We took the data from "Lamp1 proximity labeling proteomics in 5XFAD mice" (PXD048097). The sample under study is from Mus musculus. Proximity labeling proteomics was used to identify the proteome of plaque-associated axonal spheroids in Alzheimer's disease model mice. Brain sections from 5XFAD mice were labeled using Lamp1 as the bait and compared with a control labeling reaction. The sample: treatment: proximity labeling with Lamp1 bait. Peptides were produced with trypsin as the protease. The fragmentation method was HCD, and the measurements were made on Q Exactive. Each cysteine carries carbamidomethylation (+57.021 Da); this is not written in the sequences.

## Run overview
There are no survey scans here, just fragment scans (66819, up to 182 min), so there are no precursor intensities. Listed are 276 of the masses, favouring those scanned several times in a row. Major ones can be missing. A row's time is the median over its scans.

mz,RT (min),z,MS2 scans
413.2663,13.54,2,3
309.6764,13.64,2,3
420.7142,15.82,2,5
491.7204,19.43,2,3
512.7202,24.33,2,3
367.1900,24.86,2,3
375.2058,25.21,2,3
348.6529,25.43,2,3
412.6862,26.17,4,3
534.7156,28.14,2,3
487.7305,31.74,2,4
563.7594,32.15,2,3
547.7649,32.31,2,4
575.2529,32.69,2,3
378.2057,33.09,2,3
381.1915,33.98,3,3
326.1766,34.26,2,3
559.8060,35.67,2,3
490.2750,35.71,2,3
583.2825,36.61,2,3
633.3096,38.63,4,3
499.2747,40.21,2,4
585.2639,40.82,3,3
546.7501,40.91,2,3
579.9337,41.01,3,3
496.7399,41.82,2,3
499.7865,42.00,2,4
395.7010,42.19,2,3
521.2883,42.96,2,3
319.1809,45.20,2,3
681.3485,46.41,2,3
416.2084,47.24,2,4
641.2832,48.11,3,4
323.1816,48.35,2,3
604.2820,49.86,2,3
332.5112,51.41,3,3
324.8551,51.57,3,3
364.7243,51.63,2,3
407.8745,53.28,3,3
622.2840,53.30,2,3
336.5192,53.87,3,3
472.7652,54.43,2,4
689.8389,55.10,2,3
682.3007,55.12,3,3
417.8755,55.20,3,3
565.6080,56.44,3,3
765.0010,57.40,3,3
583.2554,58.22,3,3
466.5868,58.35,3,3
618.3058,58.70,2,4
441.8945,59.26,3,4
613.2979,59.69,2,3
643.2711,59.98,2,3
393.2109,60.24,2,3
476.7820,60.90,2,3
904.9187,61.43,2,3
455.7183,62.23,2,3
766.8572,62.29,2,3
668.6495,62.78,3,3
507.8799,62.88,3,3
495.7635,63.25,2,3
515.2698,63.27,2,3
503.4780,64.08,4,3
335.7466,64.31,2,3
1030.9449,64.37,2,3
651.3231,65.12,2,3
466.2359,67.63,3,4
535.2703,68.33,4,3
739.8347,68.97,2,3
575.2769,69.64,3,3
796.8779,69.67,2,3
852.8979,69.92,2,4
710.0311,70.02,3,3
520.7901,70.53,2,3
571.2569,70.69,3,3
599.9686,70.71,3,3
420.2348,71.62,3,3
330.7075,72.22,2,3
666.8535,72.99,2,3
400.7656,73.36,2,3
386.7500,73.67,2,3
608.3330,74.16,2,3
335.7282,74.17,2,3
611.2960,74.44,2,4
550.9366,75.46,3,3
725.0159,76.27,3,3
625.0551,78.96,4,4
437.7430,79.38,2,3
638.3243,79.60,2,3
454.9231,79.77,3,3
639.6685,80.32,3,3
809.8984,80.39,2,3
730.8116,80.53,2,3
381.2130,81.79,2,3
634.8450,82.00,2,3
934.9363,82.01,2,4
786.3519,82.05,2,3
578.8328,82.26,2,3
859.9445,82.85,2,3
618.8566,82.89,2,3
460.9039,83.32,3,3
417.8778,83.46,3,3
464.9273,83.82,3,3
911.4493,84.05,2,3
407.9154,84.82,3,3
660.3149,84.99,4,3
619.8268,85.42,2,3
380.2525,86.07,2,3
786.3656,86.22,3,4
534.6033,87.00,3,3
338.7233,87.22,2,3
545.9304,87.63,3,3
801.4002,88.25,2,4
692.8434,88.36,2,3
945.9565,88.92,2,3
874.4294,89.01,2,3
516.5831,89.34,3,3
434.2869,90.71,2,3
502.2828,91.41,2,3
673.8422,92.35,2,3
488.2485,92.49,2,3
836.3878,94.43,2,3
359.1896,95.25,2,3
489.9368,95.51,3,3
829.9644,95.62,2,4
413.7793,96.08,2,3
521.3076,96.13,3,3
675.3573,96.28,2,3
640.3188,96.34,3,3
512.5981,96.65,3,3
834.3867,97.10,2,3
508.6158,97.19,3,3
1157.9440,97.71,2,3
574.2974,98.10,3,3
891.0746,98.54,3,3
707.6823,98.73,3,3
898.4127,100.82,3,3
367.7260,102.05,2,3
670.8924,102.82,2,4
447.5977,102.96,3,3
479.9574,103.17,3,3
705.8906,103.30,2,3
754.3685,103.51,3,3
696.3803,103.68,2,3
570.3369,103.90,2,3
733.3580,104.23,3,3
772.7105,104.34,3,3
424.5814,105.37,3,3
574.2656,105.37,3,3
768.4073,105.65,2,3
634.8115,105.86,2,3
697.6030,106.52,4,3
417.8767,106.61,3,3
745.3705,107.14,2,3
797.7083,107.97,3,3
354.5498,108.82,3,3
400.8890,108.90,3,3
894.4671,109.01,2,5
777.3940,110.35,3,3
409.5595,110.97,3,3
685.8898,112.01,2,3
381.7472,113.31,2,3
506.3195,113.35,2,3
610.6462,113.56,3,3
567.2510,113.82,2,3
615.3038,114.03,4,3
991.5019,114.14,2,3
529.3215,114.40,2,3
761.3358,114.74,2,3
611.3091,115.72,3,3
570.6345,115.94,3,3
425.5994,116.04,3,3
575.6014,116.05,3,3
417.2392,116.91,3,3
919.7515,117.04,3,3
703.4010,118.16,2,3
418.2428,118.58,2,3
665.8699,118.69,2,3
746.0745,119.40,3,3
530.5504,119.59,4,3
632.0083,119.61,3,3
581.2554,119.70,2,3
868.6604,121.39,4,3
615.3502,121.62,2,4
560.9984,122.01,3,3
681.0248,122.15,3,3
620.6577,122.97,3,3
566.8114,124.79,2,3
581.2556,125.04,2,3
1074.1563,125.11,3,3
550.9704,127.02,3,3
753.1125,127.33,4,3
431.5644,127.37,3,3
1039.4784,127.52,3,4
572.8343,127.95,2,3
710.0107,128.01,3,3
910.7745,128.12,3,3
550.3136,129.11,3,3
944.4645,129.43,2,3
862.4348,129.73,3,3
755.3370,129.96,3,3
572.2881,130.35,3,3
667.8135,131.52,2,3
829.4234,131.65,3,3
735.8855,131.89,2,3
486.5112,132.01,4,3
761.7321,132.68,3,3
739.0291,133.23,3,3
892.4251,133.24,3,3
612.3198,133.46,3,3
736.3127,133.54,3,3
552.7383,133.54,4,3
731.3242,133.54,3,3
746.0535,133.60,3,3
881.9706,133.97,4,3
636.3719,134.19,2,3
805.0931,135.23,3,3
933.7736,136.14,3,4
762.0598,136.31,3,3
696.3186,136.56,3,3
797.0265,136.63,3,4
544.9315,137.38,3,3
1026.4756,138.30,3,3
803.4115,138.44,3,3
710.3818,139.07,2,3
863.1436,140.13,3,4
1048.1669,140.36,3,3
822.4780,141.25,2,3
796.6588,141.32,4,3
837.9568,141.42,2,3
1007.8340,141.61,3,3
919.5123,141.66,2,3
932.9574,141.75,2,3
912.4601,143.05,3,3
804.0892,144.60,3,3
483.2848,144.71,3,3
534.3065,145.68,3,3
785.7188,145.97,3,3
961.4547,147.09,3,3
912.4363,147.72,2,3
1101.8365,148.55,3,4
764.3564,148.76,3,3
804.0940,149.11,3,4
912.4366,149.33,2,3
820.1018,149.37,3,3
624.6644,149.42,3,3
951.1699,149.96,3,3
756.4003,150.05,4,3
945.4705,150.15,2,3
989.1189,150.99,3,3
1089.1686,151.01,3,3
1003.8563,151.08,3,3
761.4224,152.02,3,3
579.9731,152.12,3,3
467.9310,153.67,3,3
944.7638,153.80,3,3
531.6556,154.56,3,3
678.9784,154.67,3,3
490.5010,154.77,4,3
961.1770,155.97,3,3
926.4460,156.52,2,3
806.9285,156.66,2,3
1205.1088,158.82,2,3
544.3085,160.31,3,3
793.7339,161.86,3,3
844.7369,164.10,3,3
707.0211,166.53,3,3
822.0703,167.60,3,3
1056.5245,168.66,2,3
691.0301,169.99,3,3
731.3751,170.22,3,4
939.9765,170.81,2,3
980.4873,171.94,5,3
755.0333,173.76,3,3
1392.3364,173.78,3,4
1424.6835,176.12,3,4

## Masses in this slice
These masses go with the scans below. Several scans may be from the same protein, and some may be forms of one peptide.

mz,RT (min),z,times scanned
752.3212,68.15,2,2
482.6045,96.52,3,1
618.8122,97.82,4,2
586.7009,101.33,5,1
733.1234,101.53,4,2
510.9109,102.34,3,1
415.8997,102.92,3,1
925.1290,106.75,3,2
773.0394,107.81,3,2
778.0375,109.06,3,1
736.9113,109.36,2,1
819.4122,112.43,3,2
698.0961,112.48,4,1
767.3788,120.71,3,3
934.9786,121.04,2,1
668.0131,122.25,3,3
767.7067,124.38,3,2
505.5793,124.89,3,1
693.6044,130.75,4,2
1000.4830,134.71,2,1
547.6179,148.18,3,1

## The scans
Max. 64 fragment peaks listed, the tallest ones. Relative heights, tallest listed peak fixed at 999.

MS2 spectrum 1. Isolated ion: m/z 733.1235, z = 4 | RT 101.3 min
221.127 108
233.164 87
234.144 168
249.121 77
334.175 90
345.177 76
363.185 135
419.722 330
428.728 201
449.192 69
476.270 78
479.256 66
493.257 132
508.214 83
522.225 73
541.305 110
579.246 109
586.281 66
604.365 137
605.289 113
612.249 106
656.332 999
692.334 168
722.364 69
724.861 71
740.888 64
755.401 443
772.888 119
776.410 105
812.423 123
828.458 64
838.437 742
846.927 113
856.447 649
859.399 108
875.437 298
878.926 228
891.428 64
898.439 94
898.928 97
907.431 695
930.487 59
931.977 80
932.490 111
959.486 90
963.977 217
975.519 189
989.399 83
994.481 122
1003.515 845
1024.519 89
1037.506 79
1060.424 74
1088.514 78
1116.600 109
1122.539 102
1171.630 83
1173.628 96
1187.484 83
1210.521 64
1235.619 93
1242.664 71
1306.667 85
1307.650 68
Identified fragments: 221.127 = internal TF-CO, 234.144 = y2+, 249.121 = internal TF, 345.177 = y3-H2O+, 363.185 = y3+, 419.722 = b8-H2O++, 428.728 = b8++, 476.270 = y4+, 493.257 = b9-H2O++, 522.225 = internal PDTHA, 541.305 = b5+, 586.281 = y16+++, 604.365 = y5+, 605.289 = y17+++, 656.332 = b6+, 722.364 = y13++, 740.888 = y14-CH4SO++, 755.401 = b7+, 772.888 = y14++, 776.410 = y7+, 828.458 = a8+, 838.437 = b8-H2O+, 846.927 = y16-CH4SO++, 856.447 = b8+, 875.437 = y17-CH4SO++, 878.926 = y16++, 898.439 = y17-H2O++, 898.928 = y17-NH3++, 907.431 = y17++, 930.487 = y9-CH4SO+, 931.977 = y18-CH4SO++, 959.486 = b18-H2O++, 963.977 = y18++, 975.519 = a9+, 994.481 = y9+, 1003.515 = b9+, 1037.506 = y19++, 1116.600 = b10+, 1122.539 = y10+, 1171.630 = y11-CH4SO+, 1173.628 = b11+, 1235.619 = y11+, 1242.664 = y12-CH4SO+, 1306.667 = y12+
Rank 1: RLAAEDVTFIGPDTHAIQAM(ox)GDKIESK
Certainty: near certain
Protein: Propionyl-CoA carboxylase alpha chain, mitochondrial (Pcca, Q91ZA3)

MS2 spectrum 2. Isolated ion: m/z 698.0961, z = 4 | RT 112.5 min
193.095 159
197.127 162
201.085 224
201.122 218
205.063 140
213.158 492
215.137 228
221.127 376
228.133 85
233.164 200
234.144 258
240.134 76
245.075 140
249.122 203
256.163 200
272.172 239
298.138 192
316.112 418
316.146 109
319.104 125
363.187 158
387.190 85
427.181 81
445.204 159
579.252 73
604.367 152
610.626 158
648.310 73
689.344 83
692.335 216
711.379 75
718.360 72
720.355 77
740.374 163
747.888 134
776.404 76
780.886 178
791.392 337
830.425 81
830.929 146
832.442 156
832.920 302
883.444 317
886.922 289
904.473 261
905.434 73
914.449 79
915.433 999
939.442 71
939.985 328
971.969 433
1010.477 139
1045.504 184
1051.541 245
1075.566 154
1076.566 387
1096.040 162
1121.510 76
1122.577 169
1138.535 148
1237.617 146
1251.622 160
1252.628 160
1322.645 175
Against scan 1, the neutral mass is about 140.11 Da lighter. Shared peaks include scan 1's y2+, y3+, y5+ and y7+.
Identified fragments: 234.144 = y2+, 256.163 = b3+, 298.138 = internal DVT-H2O, 316.112 = internal AED, 316.146 = internal DVT, 363.187 = y3+, 604.367 = y5+, 610.626 = y17+++, 648.310 = y18+++, 776.404 = y7+, 780.886 = y14++, 886.922 = y16++, 915.433 = y17++, 939.442 = y8+, 971.969 = y18++, 1010.477 = y9+, 1045.504 = y19++, 1096.040 = y20++, 1121.510 = y10-NH3+, 1138.535 = y10+, 1251.622 = y11+, 1252.628 = y11+ 13C, 1322.645 = y12+
Rank 1: LAAEDVTFIGPDTHAIQAM(diox)GDKIESK
Certainty: very likely
Protein: Propionyl-CoA carboxylase alpha chain, mitochondrial (Pcca, Q91ZA3)

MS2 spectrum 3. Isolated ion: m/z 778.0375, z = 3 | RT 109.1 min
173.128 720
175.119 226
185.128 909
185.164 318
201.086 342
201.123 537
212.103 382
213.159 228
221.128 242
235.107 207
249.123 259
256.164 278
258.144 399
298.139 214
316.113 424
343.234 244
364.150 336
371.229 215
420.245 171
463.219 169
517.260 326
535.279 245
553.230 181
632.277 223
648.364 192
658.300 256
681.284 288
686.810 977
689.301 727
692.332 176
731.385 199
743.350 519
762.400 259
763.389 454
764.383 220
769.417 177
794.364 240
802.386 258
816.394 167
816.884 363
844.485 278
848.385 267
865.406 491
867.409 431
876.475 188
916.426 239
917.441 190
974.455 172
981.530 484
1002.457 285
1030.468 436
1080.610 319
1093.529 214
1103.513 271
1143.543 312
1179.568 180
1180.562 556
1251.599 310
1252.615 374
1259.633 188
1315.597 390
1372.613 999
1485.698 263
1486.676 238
Relative to scan 2, the neutral mass is about 457.26 Da lighter. Shared peaks include scan 2's b3+. Shifted by that mass, divided by the ion's charge: scan 2's y10+ to 681.284 (y6+ here), y11+ to 794.364 (y7+ here), y16++ to 658.300 (y12++ here), y17++ to 686.810 (y13++ here), y18++ to 743.350 (y14++ here).
Identified fragments: 185.128 = b2+, 256.164 = b3+, 316.113 = internal AED, 463.219 = internal DVTF, 553.230 = y5+, 658.300 = y12++, 681.284 = y6+, 686.810 = y13++, 743.350 = y14++, 794.364 = y7+, 816.884 = y15++, 848.385 = y8-NH3+, 865.406 = y8+, 867.409 = y16++, 974.455 = y18++, 1002.457 = y9+, 1030.468 = y19-NH3++, 1103.513 = y10+, 1315.597 = y12+, 1372.613 = y13+, 1485.698 = y14+
Rank 1: LAAEDVTFIGPDTHAIQAM(diox)GDK
Certainty: very likely
Protein: Propionyl-CoA carboxylase alpha chain, mitochondrial (Pcca, Q91ZA3)

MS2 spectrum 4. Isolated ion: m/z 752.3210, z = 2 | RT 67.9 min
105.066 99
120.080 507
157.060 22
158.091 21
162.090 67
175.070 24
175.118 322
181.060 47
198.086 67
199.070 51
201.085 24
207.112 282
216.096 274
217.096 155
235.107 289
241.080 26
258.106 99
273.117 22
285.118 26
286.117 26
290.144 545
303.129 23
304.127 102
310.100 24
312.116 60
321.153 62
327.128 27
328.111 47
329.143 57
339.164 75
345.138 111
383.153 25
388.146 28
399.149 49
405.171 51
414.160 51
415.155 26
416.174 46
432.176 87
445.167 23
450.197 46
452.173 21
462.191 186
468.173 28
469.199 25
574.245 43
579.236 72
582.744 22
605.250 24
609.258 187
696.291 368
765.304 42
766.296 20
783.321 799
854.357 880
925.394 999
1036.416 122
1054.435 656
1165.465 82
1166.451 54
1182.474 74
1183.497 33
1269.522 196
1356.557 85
Identified fragments: 120.080 = immonium F, 157.060 = internal SS-H2O, 158.091 = y1-NH3+, 175.070 = internal SS, 175.118 = y1+, 198.086 = internal SQ-H2O, 201.085 = internal EA, 207.112 = a2+, 216.096 = internal SQ, 217.096 = b2-H2O+, 235.107 = b2+, 258.106 = internal QE, 273.117 = y2-NH3+, 285.118 = internal SSQ-H2O, 290.144 = y2+, 303.129 = internal SSQ, 304.127 = b3-H2O+, 327.128 = internal SQE-H2O, 329.143 = internal QEA, 345.138 = internal SQE, 388.146 = y3-NH3+, 405.171 = y3+, 416.174 = internal SQEA, 445.167 = y4-NH3+, 450.197 = b4+, 462.191 = y4+, 579.236 = b5+, 582.744 = y11-H2O++, 609.258 = y5+, 696.291 = y6+, 765.304 = y7-H2O+, 766.296 = y7-NH3+, 783.321 = y7+, 854.357 = y8+, 925.394 = y9+, 1036.416 = y10-H2O+, 1054.435 = y10+, 1165.465 = y11-NH3+, 1269.522 = y12+, 1356.557 = y13+
Rank 1: FSSQEAASSFGDDR
Certainty: near certain
Protein: Propionyl-CoA carboxylase alpha chain, mitochondrial (Pcca, Q91ZA3)

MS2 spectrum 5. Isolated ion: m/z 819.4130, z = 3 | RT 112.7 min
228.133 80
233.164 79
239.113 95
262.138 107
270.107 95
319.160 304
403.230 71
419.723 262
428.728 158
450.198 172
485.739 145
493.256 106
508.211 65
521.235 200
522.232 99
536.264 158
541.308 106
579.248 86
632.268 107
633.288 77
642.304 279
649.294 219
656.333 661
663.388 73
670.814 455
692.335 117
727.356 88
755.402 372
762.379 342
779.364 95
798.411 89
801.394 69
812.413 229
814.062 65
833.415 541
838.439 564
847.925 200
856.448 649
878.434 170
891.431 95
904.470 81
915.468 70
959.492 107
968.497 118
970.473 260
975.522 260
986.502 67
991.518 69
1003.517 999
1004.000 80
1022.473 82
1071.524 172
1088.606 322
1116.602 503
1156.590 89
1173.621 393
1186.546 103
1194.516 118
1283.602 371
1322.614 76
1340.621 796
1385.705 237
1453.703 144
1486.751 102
Relative to scan 1, this peptide measures about 473.25 Da lighter. Recurring here: that scan's b5+, b6+, b7+, b8+, b8++, b9+, b10+ and b11+. Shifted by that mass, divided by the ion's charge: that scan's y9+ to 521.235 (y5+ here), y10+ to 649.294 (y6+ here), y11+ to 762.379 (y7+ here), y12+ to 833.415 (y8+ here), y13++ to 485.739 (y9++ here).
Identified fragments: 239.113 = internal TH, 262.138 = y2+, 270.107 = internal GPD, 319.160 = y3+, 419.723 = b8-H2O++, 428.728 = b8++, 450.198 = y4+, 485.739 = y9++, 493.256 = b9-H2O++, 521.235 = y5+, 522.232 = internal PDTHA, 536.264 = y10++, 541.308 = b5+, 632.268 = y6-NH3+, 642.304 = y12++, 649.294 = y6+, 656.333 = b6+, 670.814 = y13++, 727.356 = y14++, 755.402 = b7+, 762.379 = y7+, 812.413 = b15++, 833.415 = y8+, 838.439 = b8-H2O+, 847.925 = b16++, 856.448 = b8+, 904.470 = b17++, 959.492 = b18-H2O++, 968.497 = b18++, 970.473 = y9+, 975.522 = a9+, 1003.517 = b9+, 1071.524 = y10+, 1088.606 = a10+, 1116.602 = b10+, 1156.590 = b11-NH3+, 1173.621 = b11+, 1186.546 = y11+, 1283.602 = y12+, 1322.614 = y13-H2O+, 1340.621 = y13+, 1385.705 = b13+, 1453.703 = y14+, 1486.751 = b14+
Rank 1: RLAAEDVTFIGPDTHAIQAMGDK
Certainty: near certain
Protein: Propionyl-CoA carboxylase alpha chain, mitochondrial (Pcca, Q91ZA3)

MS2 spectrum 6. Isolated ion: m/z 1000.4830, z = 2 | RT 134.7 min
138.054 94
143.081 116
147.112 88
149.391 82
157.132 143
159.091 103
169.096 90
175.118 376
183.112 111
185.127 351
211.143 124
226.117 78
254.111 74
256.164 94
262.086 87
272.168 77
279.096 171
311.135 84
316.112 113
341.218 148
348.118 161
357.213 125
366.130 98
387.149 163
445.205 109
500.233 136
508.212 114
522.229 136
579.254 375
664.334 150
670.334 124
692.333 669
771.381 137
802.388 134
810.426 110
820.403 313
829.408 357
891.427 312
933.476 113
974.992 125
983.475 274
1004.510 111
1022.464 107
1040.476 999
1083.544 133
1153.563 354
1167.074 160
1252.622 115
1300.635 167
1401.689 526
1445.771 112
Relative to scan 3, the neutral mass is about 332.14 Da lighter. Recurring here: scan 3's b2+ and b3+. Moved by the same mass: scan 3's y9+ to 670.334 (y6+ here), y10+ to 771.381 (y7+ here), y12+ to 983.475 (y9+ here), y13+ to 1040.476 (y10+ here), y14+ to 1153.563 (y11+ here).
Identified fragments: 143.081 = internal AA, 157.132 = a2+, 185.127 = b2+, 256.164 = b3+, 316.112 = internal AED, 387.149 = internal AAED, 445.205 = y4-NH3+, 500.233 = b5+, 522.229 = internal PDTHA, 670.334 = y6+, 692.333 = y13-H2O++, 771.381 = y7+, 829.408 = b8-H2O+, 983.475 = y9+, 1022.464 = y10-H2O+, 1040.476 = y10+, 1153.563 = y11+, 1300.635 = y12+, 1401.689 = y13+
Rank 1: LAAEDVTFIGPDTHAIQAM
Certainty: very likely
Protein: Propionyl-CoA carboxylase alpha chain, mitochondrial (Pcca, Q91ZA3)

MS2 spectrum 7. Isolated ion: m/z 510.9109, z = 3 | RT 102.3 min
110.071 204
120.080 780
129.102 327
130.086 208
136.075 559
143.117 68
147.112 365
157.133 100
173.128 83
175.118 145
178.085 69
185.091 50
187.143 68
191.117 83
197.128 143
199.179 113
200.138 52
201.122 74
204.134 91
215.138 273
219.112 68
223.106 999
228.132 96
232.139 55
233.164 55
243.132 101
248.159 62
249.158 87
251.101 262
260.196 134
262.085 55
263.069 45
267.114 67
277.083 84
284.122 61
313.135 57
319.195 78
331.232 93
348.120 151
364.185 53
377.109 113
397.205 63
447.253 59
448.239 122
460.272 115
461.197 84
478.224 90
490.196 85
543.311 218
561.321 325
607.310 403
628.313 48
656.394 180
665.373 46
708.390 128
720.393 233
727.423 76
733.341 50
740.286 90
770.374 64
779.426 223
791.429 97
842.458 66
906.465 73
Identified fragments: 129.102 = y1-H2O+, 130.086 = y1-NH3+, 136.075 = immonium Y, 147.112 = y1+, 200.138 = internal LN-CO, 223.106 = a2+, 228.132 = internal LN, 251.101 = b2+, 260.196 = y2+, 262.085 = internal NM(ox), 263.069 = internal M(ox)D, 277.083 = internal M(ox)E, 331.232 = y3+, 348.120 = internal M(ox)EA, 364.185 = b3+, 377.109 = internal NM(ox)D, 460.272 = y4+, 461.197 = b4-NH3+, 478.224 = b4+, 490.196 = internal LNM(ox)D, 543.311 = y5-CH4SO+, 607.310 = y5+, 656.394 = y6-CH4SO+, 720.393 = y6+, 740.286 = b6+, 791.429 = y7+, 842.458 = y8-CH4SO+, 906.465 = y8+
Rank 1: SYLNM(ox)DAIM(ox)EAIK
Certainty: near certain
Protein: Propionyl-CoA carboxylase alpha chain, mitochondrial (Pcca, Q91ZA3)

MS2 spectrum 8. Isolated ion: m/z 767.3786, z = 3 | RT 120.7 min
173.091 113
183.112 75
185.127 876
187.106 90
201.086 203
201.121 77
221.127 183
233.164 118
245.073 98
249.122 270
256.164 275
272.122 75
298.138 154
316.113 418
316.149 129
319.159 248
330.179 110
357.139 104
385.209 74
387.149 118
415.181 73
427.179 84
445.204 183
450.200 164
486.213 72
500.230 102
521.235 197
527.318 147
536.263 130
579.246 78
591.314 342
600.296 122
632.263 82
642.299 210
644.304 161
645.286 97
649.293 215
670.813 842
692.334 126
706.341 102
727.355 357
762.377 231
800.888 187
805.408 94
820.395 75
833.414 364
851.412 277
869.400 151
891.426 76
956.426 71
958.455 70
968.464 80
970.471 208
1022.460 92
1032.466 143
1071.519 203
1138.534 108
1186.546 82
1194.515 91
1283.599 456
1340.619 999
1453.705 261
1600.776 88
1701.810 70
Relative to scan 3, this peptide measures about 31.98 Da lighter. Recurring here: scan 3's b2+ and b3+. Moved by the same mass: scan 3's y6+ to 649.293, y7+ to 762.377, y8+ to 833.414, y9+ to 970.471, y10+ to 1071.519.
Identified fragments: 173.091 = internal AE-CO, 183.112 = internal VT-H2O, 185.127 = b2+, 201.086 = internal AE, 201.121 = internal VT, 221.127 = internal TF-CO, 245.073 = internal ED, 249.122 = internal TF, 256.164 = b3+, 272.122 = internal AAE, 316.113 = internal AED, 316.149 = y6-H2O++, 319.159 = y3+, 385.209 = b4+, 387.149 = internal AAED, 415.181 = internal AEDV, 450.200 = y4+, 500.230 = b5+, 521.235 = y5+, 536.263 = y10++, 632.263 = y6-NH3+, 642.299 = y12++, 649.293 = y6+, 670.813 = y13++, 727.355 = y14++, 762.377 = y7+, 800.888 = y15++, 833.414 = y8+, 851.412 = y16++, 958.455 = y18++, 970.471 = y9+, 1071.519 = y10+, 1186.546 = y11+, 1283.599 = y12+, 1340.619 = y13+, 1453.705 = y14+, 1600.776 = y15+, 1701.810 = y16+
Rank 1: LAAEDVTFIGPDTHAIQAMGDK
Certainty: near certain
Protein: Propionyl-CoA carboxylase alpha chain, mitochondrial (Pcca, Q91ZA3)

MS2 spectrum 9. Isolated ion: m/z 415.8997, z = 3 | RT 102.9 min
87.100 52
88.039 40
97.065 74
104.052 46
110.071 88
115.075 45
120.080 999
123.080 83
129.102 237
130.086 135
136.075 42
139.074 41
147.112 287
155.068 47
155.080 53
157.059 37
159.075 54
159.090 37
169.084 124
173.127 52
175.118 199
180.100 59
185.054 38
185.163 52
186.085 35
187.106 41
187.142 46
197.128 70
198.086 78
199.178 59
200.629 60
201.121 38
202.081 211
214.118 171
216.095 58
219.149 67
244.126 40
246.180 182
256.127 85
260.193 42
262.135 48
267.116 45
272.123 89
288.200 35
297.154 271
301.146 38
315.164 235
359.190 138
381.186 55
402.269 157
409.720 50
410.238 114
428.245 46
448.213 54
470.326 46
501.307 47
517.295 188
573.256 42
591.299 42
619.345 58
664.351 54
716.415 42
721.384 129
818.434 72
Identified fragments: 88.039 = immonium D, 120.080 = immonium F, 129.102 = y1-H2O+, 130.086 = y1-NH3+, 147.112 = y1+, 155.080 = internal PG, 173.127 = y3++, 198.086 = internal NT-H2O, 214.118 = b2+, 216.095 = internal NT, 246.180 = y2+, 272.123 = internal DGV, 297.154 = b3-H2O+, 315.164 = b3+, 402.269 = y4+, 409.720 = y8++, 410.238 = b4-H2O+, 428.245 = b4+, 517.295 = y5+, 721.384 = y7+, 818.434 = y8+
Rank 1: VNTIPGFDGVVK
Certainty: near certain
Protein: Propionyl-CoA carboxylase alpha chain, mitochondrial (Pcca, Q91ZA3)

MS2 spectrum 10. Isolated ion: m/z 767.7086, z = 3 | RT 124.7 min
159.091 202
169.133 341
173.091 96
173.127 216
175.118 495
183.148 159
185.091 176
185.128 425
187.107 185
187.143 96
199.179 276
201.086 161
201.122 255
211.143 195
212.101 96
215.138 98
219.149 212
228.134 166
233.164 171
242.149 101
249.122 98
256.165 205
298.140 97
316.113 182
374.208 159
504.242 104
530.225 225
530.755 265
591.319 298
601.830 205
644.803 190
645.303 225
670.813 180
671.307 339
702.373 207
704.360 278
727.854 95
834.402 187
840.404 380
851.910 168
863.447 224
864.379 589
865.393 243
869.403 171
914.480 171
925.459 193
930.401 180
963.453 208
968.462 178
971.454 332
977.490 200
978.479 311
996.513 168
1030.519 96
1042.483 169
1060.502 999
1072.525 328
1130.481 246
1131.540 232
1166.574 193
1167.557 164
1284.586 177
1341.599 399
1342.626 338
Relative to scan 8, the neutral mass is about 0.99 Da heavier. Recurring here: scan 8's b2+ and b3+. Moved by the same mass: scan 8's y8+ to 834.402, y9+ to 971.454, y10+ to 1072.525, y12+ to 1284.586, y13+ to 1341.599.
Identified fragments: 185.128 = b2+, 256.165 = b3+, 671.307 = y13++, 727.854 = y14++, 834.402 = y8+, 851.910 = y16++, 971.454 = y9+, 1072.525 = y10+, 1284.586 = y12+, 1341.599 = y13+
Rank 1: LAAEDVTFIGPDTHAIQ(deam)AMGDK
Certainty: likely
Protein: Propionyl-CoA carboxylase alpha chain, mitochondrial (Pcca, Q91ZA3), if the peptide is right
Likely interfering peptide: PLYVLNEEGGPAPVCSLEAER, 3+, precursor 767.38. Ions: 175.118 = y1+, 211.143 = b2+, 374.208 = b3+, 504.242 = y4+, 704.360 = y6+, 963.453 = y8+, 1060.502 = y9+, 1131.540 = y10+

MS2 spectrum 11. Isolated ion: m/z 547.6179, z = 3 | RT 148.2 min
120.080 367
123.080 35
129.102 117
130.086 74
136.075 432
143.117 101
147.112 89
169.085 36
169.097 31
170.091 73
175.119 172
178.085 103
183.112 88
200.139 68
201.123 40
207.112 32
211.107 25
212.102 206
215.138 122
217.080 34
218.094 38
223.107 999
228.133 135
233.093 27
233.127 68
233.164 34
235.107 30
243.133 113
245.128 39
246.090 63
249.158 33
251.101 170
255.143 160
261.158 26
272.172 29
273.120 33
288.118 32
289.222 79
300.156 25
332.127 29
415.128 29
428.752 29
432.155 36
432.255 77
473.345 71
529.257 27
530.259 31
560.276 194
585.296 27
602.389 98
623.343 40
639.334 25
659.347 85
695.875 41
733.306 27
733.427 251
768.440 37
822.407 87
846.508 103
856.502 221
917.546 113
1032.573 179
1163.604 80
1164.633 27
Identified fragments: 129.102 = y1-H2O+, 130.086 = y1-NH3+, 136.075 = immonium Y, 147.112 = y1+, 200.139 = internal LN-CO, 218.094 = internal NM-CO, 223.107 = a2+, 228.133 = internal LN, 233.093 = b2-H2O+, 246.090 = internal NM, 251.101 = b2+, 289.222 = y2+, 300.156 = internal DAI, 332.127 = internal MEA, 432.155 = internal NMDA, 473.345 = y4+, 602.389 = y5+, 639.334 = y11++, 695.875 = y12++, 733.427 = y6+, 846.508 = y7+, 917.546 = y8+, 1032.573 = y9+, 1163.604 = y10+
Rank 1: SYLNMDAIMEAIK(me)K
Certainty: very likely
Protein: Propionyl-CoA carboxylase alpha chain, mitochondrial (Pcca, Q91ZA3)

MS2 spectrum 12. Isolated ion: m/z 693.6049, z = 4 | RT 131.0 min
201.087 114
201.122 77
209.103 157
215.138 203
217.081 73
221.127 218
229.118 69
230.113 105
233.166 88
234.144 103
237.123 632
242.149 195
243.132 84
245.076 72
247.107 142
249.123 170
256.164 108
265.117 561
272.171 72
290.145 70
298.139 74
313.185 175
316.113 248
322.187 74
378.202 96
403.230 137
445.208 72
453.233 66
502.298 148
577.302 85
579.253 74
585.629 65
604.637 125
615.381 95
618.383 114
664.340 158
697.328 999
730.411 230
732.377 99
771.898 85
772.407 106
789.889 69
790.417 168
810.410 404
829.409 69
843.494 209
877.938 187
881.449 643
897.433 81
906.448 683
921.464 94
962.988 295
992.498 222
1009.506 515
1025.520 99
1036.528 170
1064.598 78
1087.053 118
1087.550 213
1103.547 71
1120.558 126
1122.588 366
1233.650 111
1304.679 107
Compared with scan 2, the neutral mass is about 17.96 Da lighter. The peaks in common include that scan's b3+ and y2+. Moved by the same mass: that scan's y8+ to 921.464, y9+ to 992.498, y10+ to 1120.558, y11+ to 1233.650, y12+ to 1304.679.
Identified fragments: 234.144 = y2+, 256.164 = b3+, 313.185 = internal AIQ, 316.113 = internal AED, 322.187 = internal HAI, 585.629 = y16+++, 604.637 = y17+++, 618.383 = y5+, 771.898 = y14++, 772.407 = y7-H2O+, 790.417 = y7+, 829.409 = y15++, 877.938 = y16++, 881.449 = b17-H2O++, 897.433 = y17-H2O++, 906.448 = y17++, 921.464 = y8+, 962.988 = y18++, 992.498 = y9+, 1036.528 = y19++, 1087.053 = y20++, 1087.550 = y20++ 13C, 1103.547 = y10-NH3+, 1120.558 = y10+, 1233.650 = y11+, 1304.679 = y12+
Rank 1: LAAEDVTFIGPDTHAIQAMGDK(me)IESK
Certainty: likely
Close rivals: LAAEDVTFIGPDTHAIQAMGDKIE(me)SK [long shot]
The doubt is over which residue is modified.
Protein: Propionyl-CoA carboxylase alpha chain, mitochondrial (Pcca, Q91ZA3)

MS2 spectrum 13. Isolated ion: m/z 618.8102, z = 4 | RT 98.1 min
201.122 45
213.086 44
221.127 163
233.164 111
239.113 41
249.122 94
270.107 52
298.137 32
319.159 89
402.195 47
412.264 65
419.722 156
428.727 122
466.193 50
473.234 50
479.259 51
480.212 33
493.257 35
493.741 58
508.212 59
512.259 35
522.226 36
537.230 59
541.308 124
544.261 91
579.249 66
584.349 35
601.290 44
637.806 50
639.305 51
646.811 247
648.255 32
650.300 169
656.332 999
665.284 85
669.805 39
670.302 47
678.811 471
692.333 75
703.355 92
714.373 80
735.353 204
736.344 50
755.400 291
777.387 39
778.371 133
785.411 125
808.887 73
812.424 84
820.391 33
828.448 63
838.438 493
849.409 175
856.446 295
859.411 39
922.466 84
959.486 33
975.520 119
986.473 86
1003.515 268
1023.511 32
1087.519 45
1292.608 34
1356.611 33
Relative to scan 5, this peptide measures about 15.99 Da heavier. The peaks in common include scan 5's b5+, b6+, b7+, b8+, b8++, b9+ and y3+. Shifted by that mass: scan 5's y4+ to 466.193, y5+ to 537.230, y6+ to 665.284, y7+ to 778.371, y8+ to 849.409.
Identified fragments: 201.122 = internal VT, 213.086 = internal PD, 221.127 = internal TF-CO, 239.113 = internal TH, 249.122 = internal TF, 270.107 = internal GPD, 319.159 = y3+, 402.195 = y4-CH4SO+, 412.264 = b4+, 419.722 = b8-H2O++, 428.727 = b8++, 466.193 = y4+, 473.234 = y5-CH4SO+, 493.257 = b9-H2O++, 493.741 = y9++, 512.259 = y10-CH4SO++, 522.226 = internal PDTHA, 537.230 = y5+, 541.308 = b5+, 544.261 = y10++, 601.290 = y6-CH4SO+, 639.305 = b6-NH3+, 646.811 = y13-CH4SO++, 648.255 = y6-NH3+, 650.300 = y12++, 656.332 = b6+, 665.284 = y6+, 669.805 = y13-H2O++, 670.302 = y13-NH3++, 678.811 = y13++, 703.355 = y14-CH4SO++, 714.373 = y7-CH4SO+, 735.353 = y14++, 755.400 = b7+, 778.371 = y7+, 785.411 = y8-CH4SO+, 808.887 = y15++, 828.448 = a8+, 838.438 = b8-H2O+, 849.409 = y8+, 856.446 = b8+, 859.411 = y16++, 922.466 = y9-CH4SO+, 959.486 = b18-H2O++, 975.520 = a9+, 986.473 = y9+, 1003.515 = b9+, 1023.511 = y10-CH4SO+, 1087.519 = y10+, 1292.608 = y13-CH4SO+, 1356.611 = y13+
Rank 1: RLAAEDVTFIGPDTHAIQAM(ox)GDK
Certainty: near certain
Protein: Propionyl-CoA carboxylase alpha chain, mitochondrial (Pcca, Q91ZA3)

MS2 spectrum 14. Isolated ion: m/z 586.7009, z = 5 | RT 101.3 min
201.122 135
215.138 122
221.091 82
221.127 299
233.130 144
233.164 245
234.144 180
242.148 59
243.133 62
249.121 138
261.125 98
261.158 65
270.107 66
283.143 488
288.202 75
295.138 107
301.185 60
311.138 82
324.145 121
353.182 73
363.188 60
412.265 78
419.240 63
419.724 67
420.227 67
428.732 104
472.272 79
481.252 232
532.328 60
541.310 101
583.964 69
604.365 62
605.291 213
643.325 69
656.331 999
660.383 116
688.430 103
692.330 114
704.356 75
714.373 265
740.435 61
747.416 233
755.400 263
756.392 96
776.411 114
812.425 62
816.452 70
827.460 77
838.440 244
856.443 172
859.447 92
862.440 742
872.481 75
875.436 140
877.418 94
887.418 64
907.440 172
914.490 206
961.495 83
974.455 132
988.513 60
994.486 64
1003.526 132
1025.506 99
The same neutral mass as scan 1, in a different charge state and at about the same time. Shared peaks include that scan's b9+, y2+, y3+, y5+, y7+, y9+, y17++ and y17+++.
Identified fragments: 234.144 = y2+, 270.107 = internal GPD, 363.188 = y3+, 412.265 = b4+, 419.724 = b8-H2O++, 420.227 = b8-H2O++ 13C, 428.732 = b8++, 541.310 = b5+, 604.365 = y5+, 605.291 = y17+++, 656.331 = b6+, 755.400 = b7+, 776.411 = y7+, 812.425 = b15++, 838.440 = b8-H2O+, 856.443 = b8+, 859.447 = y8-CH4SO+, 875.436 = y17-CH4SO++, 887.418 = y25+++, 907.440 = y17++, 994.486 = y9+, 1003.526 = b9+
Rank 1: RLAAEDVTFIGPDTHAIQAM(ox)GDKIESK
Certainty: near certain
Protein: Propionyl-CoA carboxylase alpha chain, mitochondrial (Pcca, Q91ZA3)

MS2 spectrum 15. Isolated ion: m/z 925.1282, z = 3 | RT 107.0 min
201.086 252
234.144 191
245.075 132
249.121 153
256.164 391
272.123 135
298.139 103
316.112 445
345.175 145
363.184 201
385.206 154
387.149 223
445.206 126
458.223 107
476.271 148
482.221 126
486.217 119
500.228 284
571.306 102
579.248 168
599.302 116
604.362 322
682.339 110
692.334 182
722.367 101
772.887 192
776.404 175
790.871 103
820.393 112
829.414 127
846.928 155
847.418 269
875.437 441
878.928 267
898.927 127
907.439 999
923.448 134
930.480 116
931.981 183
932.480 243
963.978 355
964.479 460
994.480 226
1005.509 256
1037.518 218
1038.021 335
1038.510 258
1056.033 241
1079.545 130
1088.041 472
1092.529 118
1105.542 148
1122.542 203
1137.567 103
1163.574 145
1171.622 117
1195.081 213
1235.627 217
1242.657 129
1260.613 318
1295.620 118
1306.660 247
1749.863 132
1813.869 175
Compared with scan 1, the neutral mass is about 156.10 Da lighter. Recurring here: that scan's y11+, y12+, y13++, y14++, y16++, y17++, y18++ and y19++. Moved by the same mass: that scan's b5+ to 385.206 (b4+ here), b6+ to 500.228 (b5+ here), b7+ to 599.302 (b6+ here), b9+ to 847.418 (b8+ here).
Identified fragments: 201.086 = internal AE, 234.144 = y2+, 245.075 = internal ED, 249.121 = internal TF, 256.164 = b3+, 272.123 = internal AAE, 316.112 = internal AED, 345.175 = y3-H2O+, 363.184 = y3+, 385.206 = b4+, 387.149 = internal AAED, 476.271 = y4+, 482.221 = b5-H2O+, 500.228 = b5+, 571.306 = a6+, 599.302 = b6+, 604.362 = y5+, 682.339 = b7-H2O+, 722.367 = y13++, 772.887 = y14++, 776.404 = y7+, 829.414 = b8-H2O+, 846.928 = y16-CH4SO++, 847.418 = b8+, 875.437 = y17-CH4SO++, 878.928 = y16++, 898.927 = y17-NH3++, 907.439 = y17++, 923.448 = y8+, 930.480 = y9-CH4SO+, 931.981 = y18-CH4SO++, 932.480 = y18-CH4SO++ 13C, 963.978 = y18++, 964.479 = y18++ 13C, 994.480 = y9+, 1005.509 = y19-CH4SO++, 1037.518 = y19++, 1038.021 = y19++ 13C, 1056.033 = y20-CH4SO++, 1088.041 = y20++, 1122.542 = y10+, 1137.567 = y21++, 1171.622 = y11-CH4SO+, 1195.081 = y22++, 1235.627 = y11+, 1242.657 = y12-CH4SO+, 1306.660 = y12+, 1749.863 = y17-CH4SO+, 1813.869 = y17+
Rank 1: LAAEDVTFIGPDTHAIQAM(ox)GDKIESK
Certainty: near certain
Protein: Propionyl-CoA carboxylase alpha chain, mitochondrial (Pcca, Q91ZA3)

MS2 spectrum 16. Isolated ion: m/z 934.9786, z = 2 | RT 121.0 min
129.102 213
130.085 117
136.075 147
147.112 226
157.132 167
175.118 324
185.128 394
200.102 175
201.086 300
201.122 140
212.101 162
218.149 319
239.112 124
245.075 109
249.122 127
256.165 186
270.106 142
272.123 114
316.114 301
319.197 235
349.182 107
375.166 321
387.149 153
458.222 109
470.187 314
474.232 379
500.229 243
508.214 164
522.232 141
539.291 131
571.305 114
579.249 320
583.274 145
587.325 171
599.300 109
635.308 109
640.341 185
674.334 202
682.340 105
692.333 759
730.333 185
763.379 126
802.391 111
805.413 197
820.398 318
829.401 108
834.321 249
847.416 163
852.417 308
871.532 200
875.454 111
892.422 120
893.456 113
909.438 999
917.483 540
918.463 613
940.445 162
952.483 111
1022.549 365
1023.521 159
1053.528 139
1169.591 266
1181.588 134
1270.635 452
Relative to scan 6, the neutral mass is about 131.01 Da lighter. Recurring here: that scan's b2+, b3+ and b5+.
Identified fragments: 157.132 = a2+, 185.128 = b2+, 200.102 = y2-H2O+, 201.086 = y2-NH3+, 256.165 = b3+, 270.106 = internal GPD, 272.123 = internal AAE, 316.114 = internal AED, 387.149 = internal AAED, 500.229 = b5+, 522.232 = internal PDTHA, 539.291 = y5+, 571.305 = a6+, 599.300 = b6+, 635.308 = internal PDTHAI, 640.341 = y6+, 682.340 = b7-H2O+, 829.401 = b8-H2O+, 847.416 = b8+, 852.417 = y8+, 909.438 = y9+, 1169.591 = y11+, 1270.635 = y12+
Rank 1: LAAEDVTFIGPDTHAIQA
Certainty: near certain
Protein: Propionyl-CoA carboxylase alpha chain, mitochondrial (Pcca, Q91ZA3)

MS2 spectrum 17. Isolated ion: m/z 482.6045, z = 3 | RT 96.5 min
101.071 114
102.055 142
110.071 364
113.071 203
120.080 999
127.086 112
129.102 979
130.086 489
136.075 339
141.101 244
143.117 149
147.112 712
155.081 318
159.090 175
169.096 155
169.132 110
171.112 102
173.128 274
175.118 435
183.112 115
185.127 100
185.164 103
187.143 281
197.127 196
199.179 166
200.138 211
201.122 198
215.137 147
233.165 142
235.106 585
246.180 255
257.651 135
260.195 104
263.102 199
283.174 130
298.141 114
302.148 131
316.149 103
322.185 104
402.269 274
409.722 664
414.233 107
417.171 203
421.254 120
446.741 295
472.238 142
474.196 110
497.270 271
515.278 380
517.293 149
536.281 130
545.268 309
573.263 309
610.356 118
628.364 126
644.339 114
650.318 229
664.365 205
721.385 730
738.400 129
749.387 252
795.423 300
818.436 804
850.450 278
Against scan 9, the neutral mass is about 200.11 Da heavier. The peaks in common include that scan's y1+, y2+, y3++, y4+, y5+, y7+, y8+ and y8++. Shifted by that mass: that scan's b2+ to 414.233 (b4+ here), b3+ to 515.278 (b5+ here), b4+ to 628.364 (b6+ here).
Identified fragments: 120.080 = immonium F, 127.086 = internal PG-CO, 129.102 = y1-H2O+, 130.086 = y1-NH3+, 141.101 = b3-H2O++, 147.112 = y1+, 155.081 = internal PG, 173.128 = y3++, 183.112 = b2-NH3+, 187.143 = internal TI-CO, 197.127 = internal TI-H2O, 200.138 = b2+, 215.137 = internal TI, 235.106 = internal FD-CO, 246.180 = y2+, 263.102 = internal FD, 298.141 = internal VN(deam)T-H2O, 302.148 = internal PGF, 316.149 = internal VN(deam)T, 402.269 = y4+, 409.722 = y8++, 414.233 = b4+, 417.171 = internal PGFD, 474.196 = internal PGFDG, 497.270 = b5-H2O+, 515.278 = b5+, 517.293 = y5+, 573.263 = internal PGFDGV, 610.356 = b6-H2O+, 628.364 = b6+, 664.365 = y6+, 721.385 = y7+, 818.436 = y8+
Rank 1: AKVN(deam)TIPGFDGVVK
Certainty: very likely
Protein: Propionyl-CoA carboxylase alpha chain, mitochondrial (Pcca, Q91ZA3)

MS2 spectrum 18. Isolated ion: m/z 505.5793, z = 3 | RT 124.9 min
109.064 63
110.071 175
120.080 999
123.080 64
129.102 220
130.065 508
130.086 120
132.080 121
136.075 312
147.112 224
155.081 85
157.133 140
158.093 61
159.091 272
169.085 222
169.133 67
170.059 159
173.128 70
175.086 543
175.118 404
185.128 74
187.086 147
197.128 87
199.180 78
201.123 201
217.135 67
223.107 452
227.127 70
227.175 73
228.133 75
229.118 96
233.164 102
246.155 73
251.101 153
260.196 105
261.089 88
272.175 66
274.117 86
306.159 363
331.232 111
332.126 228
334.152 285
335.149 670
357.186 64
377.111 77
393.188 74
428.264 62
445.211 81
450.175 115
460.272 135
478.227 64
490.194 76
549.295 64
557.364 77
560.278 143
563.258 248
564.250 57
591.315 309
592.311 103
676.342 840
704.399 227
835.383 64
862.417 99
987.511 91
Relative to scan 7, the neutral mass is about 15.99 Da lighter. The peaks in common include that scan's b2+, b4+, y1+, y2+, y3+ and y4+. Moved by the same mass: scan 7's y5+ to 591.315, y6+ to 704.399.
Identified fragments: 129.102 = y1-H2O+, 130.086 = y1-NH3+, 136.075 = immonium Y, 147.112 = y1+, 223.107 = a2+, 251.101 = b2+, 260.196 = y2+, 331.232 = y3+, 460.272 = y4+, 478.227 = b4+, 591.315 = y5+, 704.399 = y6+
Rank 1: SYLNM(ox)DAIMEAIK
Certainty: near certain
Protein: Propionyl-CoA carboxylase alpha chain, mitochondrial (Pcca, Q91ZA3)
Likely interfering peptide: FWLIDCR, 2+, precursor 505.25. Ions: 175.118 = y1+, 334.152 = b2+, 335.149 = y2+, 450.175 = y3+, 563.258 = y4+, 676.342 = y5+, 862.417 = y6+

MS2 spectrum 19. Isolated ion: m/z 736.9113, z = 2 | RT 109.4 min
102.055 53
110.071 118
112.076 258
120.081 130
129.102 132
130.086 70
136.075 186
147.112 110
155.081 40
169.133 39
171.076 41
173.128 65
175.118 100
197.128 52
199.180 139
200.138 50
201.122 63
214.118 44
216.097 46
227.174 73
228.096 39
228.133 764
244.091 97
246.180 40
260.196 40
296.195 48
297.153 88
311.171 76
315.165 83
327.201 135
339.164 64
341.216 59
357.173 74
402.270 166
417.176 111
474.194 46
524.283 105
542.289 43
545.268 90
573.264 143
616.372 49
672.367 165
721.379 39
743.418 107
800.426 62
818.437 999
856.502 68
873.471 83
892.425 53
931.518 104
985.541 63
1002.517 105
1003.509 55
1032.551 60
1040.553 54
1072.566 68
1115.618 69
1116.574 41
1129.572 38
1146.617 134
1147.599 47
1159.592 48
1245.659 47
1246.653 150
Compared with scan 17, this peptide measures about 27.02 Da heavier. Shared peaks include that scan's y1+, y2+, y4+, y7+ and y8+. Moved by the same mass: scan 17's b5+ to 542.289.
Identified fragments: 120.081 = immonium F, 129.102 = y1-H2O+, 130.086 = y1-NH3+, 147.112 = y1+, 155.081 = internal PG, 200.138 = a2+, 214.118 = internal VN, 216.097 = internal NT, 228.133 = b2+, 246.180 = y2+, 297.153 = internal VNT-H2O, 315.165 = internal VNT, 327.201 = b3+, 402.270 = y4+, 417.176 = internal PGFD, 474.194 = internal PGFDG, 524.283 = b5-H2O+, 542.289 = b5+, 573.264 = internal PGFDGV, 721.379 = y7+, 800.426 = y8-H2O+, 818.437 = y8+, 931.518 = y9+, 1032.551 = y10+, 1129.572 = y11-NH3+, 1146.617 = y11+, 1245.659 = y12+
Rank 1: AK(fo)VNTIPGFDGVVK
Certainty: very likely
Protein: Propionyl-CoA carboxylase alpha chain, mitochondrial (Pcca, Q91ZA3)

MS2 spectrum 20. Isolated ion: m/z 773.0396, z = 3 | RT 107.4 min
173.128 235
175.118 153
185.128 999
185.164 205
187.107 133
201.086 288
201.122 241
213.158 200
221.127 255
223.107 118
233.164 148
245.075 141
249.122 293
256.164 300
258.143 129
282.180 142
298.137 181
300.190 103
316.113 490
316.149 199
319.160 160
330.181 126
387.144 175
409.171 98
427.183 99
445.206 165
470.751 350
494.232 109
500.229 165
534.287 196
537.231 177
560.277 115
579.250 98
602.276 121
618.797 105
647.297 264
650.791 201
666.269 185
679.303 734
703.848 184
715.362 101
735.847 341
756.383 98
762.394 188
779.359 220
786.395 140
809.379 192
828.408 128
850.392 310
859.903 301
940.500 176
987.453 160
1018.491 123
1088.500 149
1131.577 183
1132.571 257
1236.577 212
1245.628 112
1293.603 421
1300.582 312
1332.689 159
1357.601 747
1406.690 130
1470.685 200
Compared with scan 8, this peptide measures about 16.98 Da heavier. The peaks in common include scan 8's b2+, b3+, b5+ and y3+. Moved by the same mass: scan 8's y6+ to 666.269, y7+ to 779.359, y8+ to 850.392, y9+ to 987.453, y10+ to 1088.500.
Identified fragments: 173.128 = internal VT-CO, 185.128 = b2+, 201.086 = internal AE, 201.122 = internal VT, 221.127 = internal TF-CO, 245.075 = internal ED, 249.122 = internal TF, 256.164 = b3+, 298.137 = internal DVT-H2O, 316.113 = internal AED, 316.149 = internal DVT, 319.160 = y3+, 494.232 = y9++, 500.229 = b5+, 537.231 = y5+, 602.276 = y6-CH4SO+, 618.797 = y12-CH4SO++, 650.791 = y12++, 666.269 = y6+, 679.303 = y13++, 703.848 = y14-CH4SO++, 715.362 = y7-CH4SO+, 735.847 = y14++, 779.359 = y7+, 786.395 = y8-CH4SO+, 809.379 = y15++, 850.392 = y8+, 859.903 = y16++, 987.453 = y9+, 1088.500 = y10+, 1236.577 = y12-CH4SO+, 1293.603 = y13-CH4SO+, 1300.582 = y12+, 1357.601 = y13+, 1406.690 = y14-CH4SO+, 1470.685 = y14+
Rank 1: LAAEDVTFIGPDTHAIQ(deam)AM(ox)GDK
Certainty: near certain
Protein: Propionyl-CoA carboxylase alpha chain, mitochondrial (Pcca, Q91ZA3)

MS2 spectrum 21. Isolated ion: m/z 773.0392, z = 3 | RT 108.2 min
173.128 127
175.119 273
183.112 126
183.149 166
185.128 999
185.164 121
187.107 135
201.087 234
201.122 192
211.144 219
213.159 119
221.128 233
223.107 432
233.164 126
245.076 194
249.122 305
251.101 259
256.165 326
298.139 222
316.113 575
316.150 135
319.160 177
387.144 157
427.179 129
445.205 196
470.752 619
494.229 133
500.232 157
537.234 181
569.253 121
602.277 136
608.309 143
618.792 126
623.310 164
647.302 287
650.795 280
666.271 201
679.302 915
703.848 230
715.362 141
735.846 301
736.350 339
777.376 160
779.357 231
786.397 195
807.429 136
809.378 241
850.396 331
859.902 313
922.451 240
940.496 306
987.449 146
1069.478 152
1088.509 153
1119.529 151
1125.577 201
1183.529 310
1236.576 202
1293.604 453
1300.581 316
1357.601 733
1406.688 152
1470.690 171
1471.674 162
The same precursor as scan 20. Recurring here: that scan's y12+, y12++, y13+, y13++, y14+, y14++, y15++ and y16++.
Identified fragments: 185.128 = b2+, 256.165 = b3+, 298.139 = internal DVT-H2O, 316.113 = internal AED, 316.150 = internal DVT, 319.160 = y3+, 494.229 = y9++, 500.232 = b5+, 537.234 = y5+, 602.277 = y6-CH4SO+, 618.792 = y12-CH4SO++, 647.302 = y13-CH4SO++, 650.795 = y12++, 666.271 = y6+, 679.302 = y13++, 703.848 = y14-CH4SO++, 715.362 = y7-CH4SO+, 735.846 = y14++, 736.350 = y14++ 13C, 777.376 = y15-CH4SO++, 779.357 = y7+, 786.397 = y8-CH4SO+, 809.378 = y15++, 850.396 = y8+, 859.902 = y16++, 987.449 = y9+, 1088.509 = y10+, 1236.576 = y12-CH4SO+, 1293.604 = y13-CH4SO+, 1300.581 = y12+, 1357.601 = y13+, 1406.688 = y14-CH4SO+, 1470.690 = y14+
Rank 1: LAAEDVTFIGPDTHAIQ(deam)AM(ox)GDK
Certainty: near certain
Protein: Propionyl-CoA carboxylase alpha chain, mitochondrial (Pcca, Q91ZA3)

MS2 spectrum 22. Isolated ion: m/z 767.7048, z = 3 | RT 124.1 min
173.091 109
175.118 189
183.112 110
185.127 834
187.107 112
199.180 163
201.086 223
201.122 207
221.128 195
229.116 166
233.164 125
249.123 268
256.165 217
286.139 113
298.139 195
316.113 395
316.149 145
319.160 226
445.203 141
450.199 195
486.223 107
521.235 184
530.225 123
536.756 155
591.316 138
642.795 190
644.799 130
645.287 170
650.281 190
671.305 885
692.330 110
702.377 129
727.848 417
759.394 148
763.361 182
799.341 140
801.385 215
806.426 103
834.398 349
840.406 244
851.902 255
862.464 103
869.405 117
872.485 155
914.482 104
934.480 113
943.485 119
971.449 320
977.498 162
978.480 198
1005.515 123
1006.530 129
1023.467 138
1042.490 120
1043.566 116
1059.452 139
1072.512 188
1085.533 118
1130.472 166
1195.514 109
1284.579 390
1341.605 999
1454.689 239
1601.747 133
Relative to scan 8, the neutral mass is about 0.98 Da heavier. Shared peaks include scan 8's b2+, b3+, y3+, y4+ and y5+. Shifted by that mass: scan 8's y6+ to 650.281, y7+ to 763.361, y8+ to 834.398, y9+ to 971.449, y10+ to 1072.512.
Identified fragments: 173.091 = internal AE-CO, 183.112 = internal VT-H2O, 185.127 = b2+, 201.086 = internal AE, 201.122 = internal VT, 221.128 = internal TF-CO, 249.123 = internal TF, 256.165 = b3+, 298.139 = internal DVT-H2O, 316.113 = internal AED, 316.149 = internal DVT, 319.160 = y3+, 450.199 = y4+, 521.235 = y5+, 536.756 = y10++, 642.795 = y12++, 650.281 = y6+, 671.305 = y13++, 727.848 = y14++, 763.361 = y7+, 801.385 = y15++, 834.398 = y8+, 851.902 = y16++, 971.449 = y9+, 1023.467 = y19++, 1072.512 = y10+, 1284.579 = y12+, 1341.605 = y13+, 1454.689 = y14+, 1601.747 = y15+
Rank 1: LAAEDVTFIGPDTHAIQ(deam)AMGDK
Certainty: near certain
Protein: Propionyl-CoA carboxylase alpha chain, mitochondrial (Pcca, Q91ZA3)

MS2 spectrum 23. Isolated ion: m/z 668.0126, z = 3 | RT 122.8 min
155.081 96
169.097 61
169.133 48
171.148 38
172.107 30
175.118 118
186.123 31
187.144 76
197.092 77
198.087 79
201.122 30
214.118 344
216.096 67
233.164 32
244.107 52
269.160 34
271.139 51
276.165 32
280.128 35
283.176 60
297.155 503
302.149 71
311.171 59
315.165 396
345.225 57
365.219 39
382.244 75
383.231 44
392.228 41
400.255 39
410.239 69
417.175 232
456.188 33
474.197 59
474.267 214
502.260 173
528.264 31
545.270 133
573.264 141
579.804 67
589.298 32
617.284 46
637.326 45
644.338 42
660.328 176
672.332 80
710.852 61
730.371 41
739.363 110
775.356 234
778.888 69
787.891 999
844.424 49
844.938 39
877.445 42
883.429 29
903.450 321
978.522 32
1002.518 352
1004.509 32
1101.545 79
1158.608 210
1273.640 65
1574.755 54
Against scan 9, the neutral mass is about 756.34 Da heavier. Shared peaks include scan 9's b2+ and b3+. Shifted by that mass: that scan's y1+ to 903.450 (y8+ here), y2+ to 1002.518 (y9+ here), y4+ to 1158.608 (y11+ here), y5+ to 1273.640 (y12+ here), y8+ to 1574.755 (y15+ here).
Identified fragments: 155.081 = internal PG, 175.118 = y1+, 186.123 = a2+, 197.092 = b2-NH3+, 198.087 = internal NT-H2O, 214.118 = b2+, 216.096 = internal NT, 297.155 = b3-H2O+, 302.149 = internal PGF, 315.165 = b3+, 345.225 = y3+, 410.239 = b4-H2O+, 417.175 = internal PGFD, 474.197 = internal PGFDG, 474.267 = y4+, 573.264 = internal PGFDGV, 579.804 = y11++, 589.298 = y5+, 637.326 = y12++, 660.328 = y6+, 710.852 = y13++, 730.371 = y14-H2O++, 739.363 = y14++, 775.356 = y7+, 778.888 = y15-H2O++, 787.891 = y15++, 844.424 = b8+, 883.429 = b9-H2O+, 903.450 = y8+, 1002.518 = y9+, 1158.608 = y11+, 1273.640 = y12+, 1574.755 = y15+
Rank 1: VNTIPGFDGVVKDADEAVR
Certainty: near certain
Protein: Propionyl-CoA carboxylase alpha chain, mitochondrial (Pcca, Q91ZA3)

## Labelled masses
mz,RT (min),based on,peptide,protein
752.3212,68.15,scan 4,FSSQEAASSFGDDR,Pcca
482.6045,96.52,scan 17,AKVN(deam)TIPGFDGVVK,Pcca
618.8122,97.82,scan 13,RLAAEDVTFIGPDTHAIQAM(ox)GDK,Pcca
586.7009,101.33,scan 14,RLAAEDVTFIGPDTHAIQAM(ox)GDKIESK,Pcca
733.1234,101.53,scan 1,RLAAEDVTFIGPDTHAIQAM(ox)GDKIESK,Pcca
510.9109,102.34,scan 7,SYLNM(ox)DAIM(ox)EAIK,Pcca
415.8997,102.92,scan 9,VNTIPGFDGVVK,Pcca
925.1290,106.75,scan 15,LAAEDVTFIGPDTHAIQAM(ox)GDKIESK,Pcca
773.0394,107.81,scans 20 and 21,LAAEDVTFIGPDTHAIQ(deam)AM(ox)GDK,Pcca
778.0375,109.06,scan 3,LAAEDVTFIGPDTHAIQAM(diox)GDK,Pcca
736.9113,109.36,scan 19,AK(fo)VNTIPGFDGVVK,Pcca
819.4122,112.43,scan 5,RLAAEDVTFIGPDTHAIQAMGDK,Pcca
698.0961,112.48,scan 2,LAAEDVTFIGPDTHAIQAM(diox)GDKIESK,Pcca
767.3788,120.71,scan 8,LAAEDVTFIGPDTHAIQAMGDK,Pcca
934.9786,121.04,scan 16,LAAEDVTFIGPDTHAIQA,Pcca
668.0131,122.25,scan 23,VNTIPGFDGVVKDADEAVR,Pcca
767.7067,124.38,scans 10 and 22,LAAEDVTFIGPDTHAIQ(deam)AMGDK,Pcca
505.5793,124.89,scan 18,SYLNM(ox)DAIMEAIK,Pcca
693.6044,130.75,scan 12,LAAEDVTFIGPDTHAIQAMGDK(me)IESK (site uncertain),Pcca
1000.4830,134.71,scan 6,LAAEDVTFIGPDTHAIQAM,Pcca
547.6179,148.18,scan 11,SYLNMDAIMEAIK(me)K,Pcca

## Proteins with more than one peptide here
- Scans 1, 2, 3, 4, 5, 6, 7, 8, 9, 11, 12, 13, 14, 15, 16, 17, 18, 19, 20, 21, 22 and 23: 12 peptides of Propionyl-CoA carboxylase alpha chain, mitochondrial (Pcca, Q91ZA3). These scans cover residues 116-129, 151-177, 183-203 and 240-253 of its 724 residues. Scan 10 may belong here too.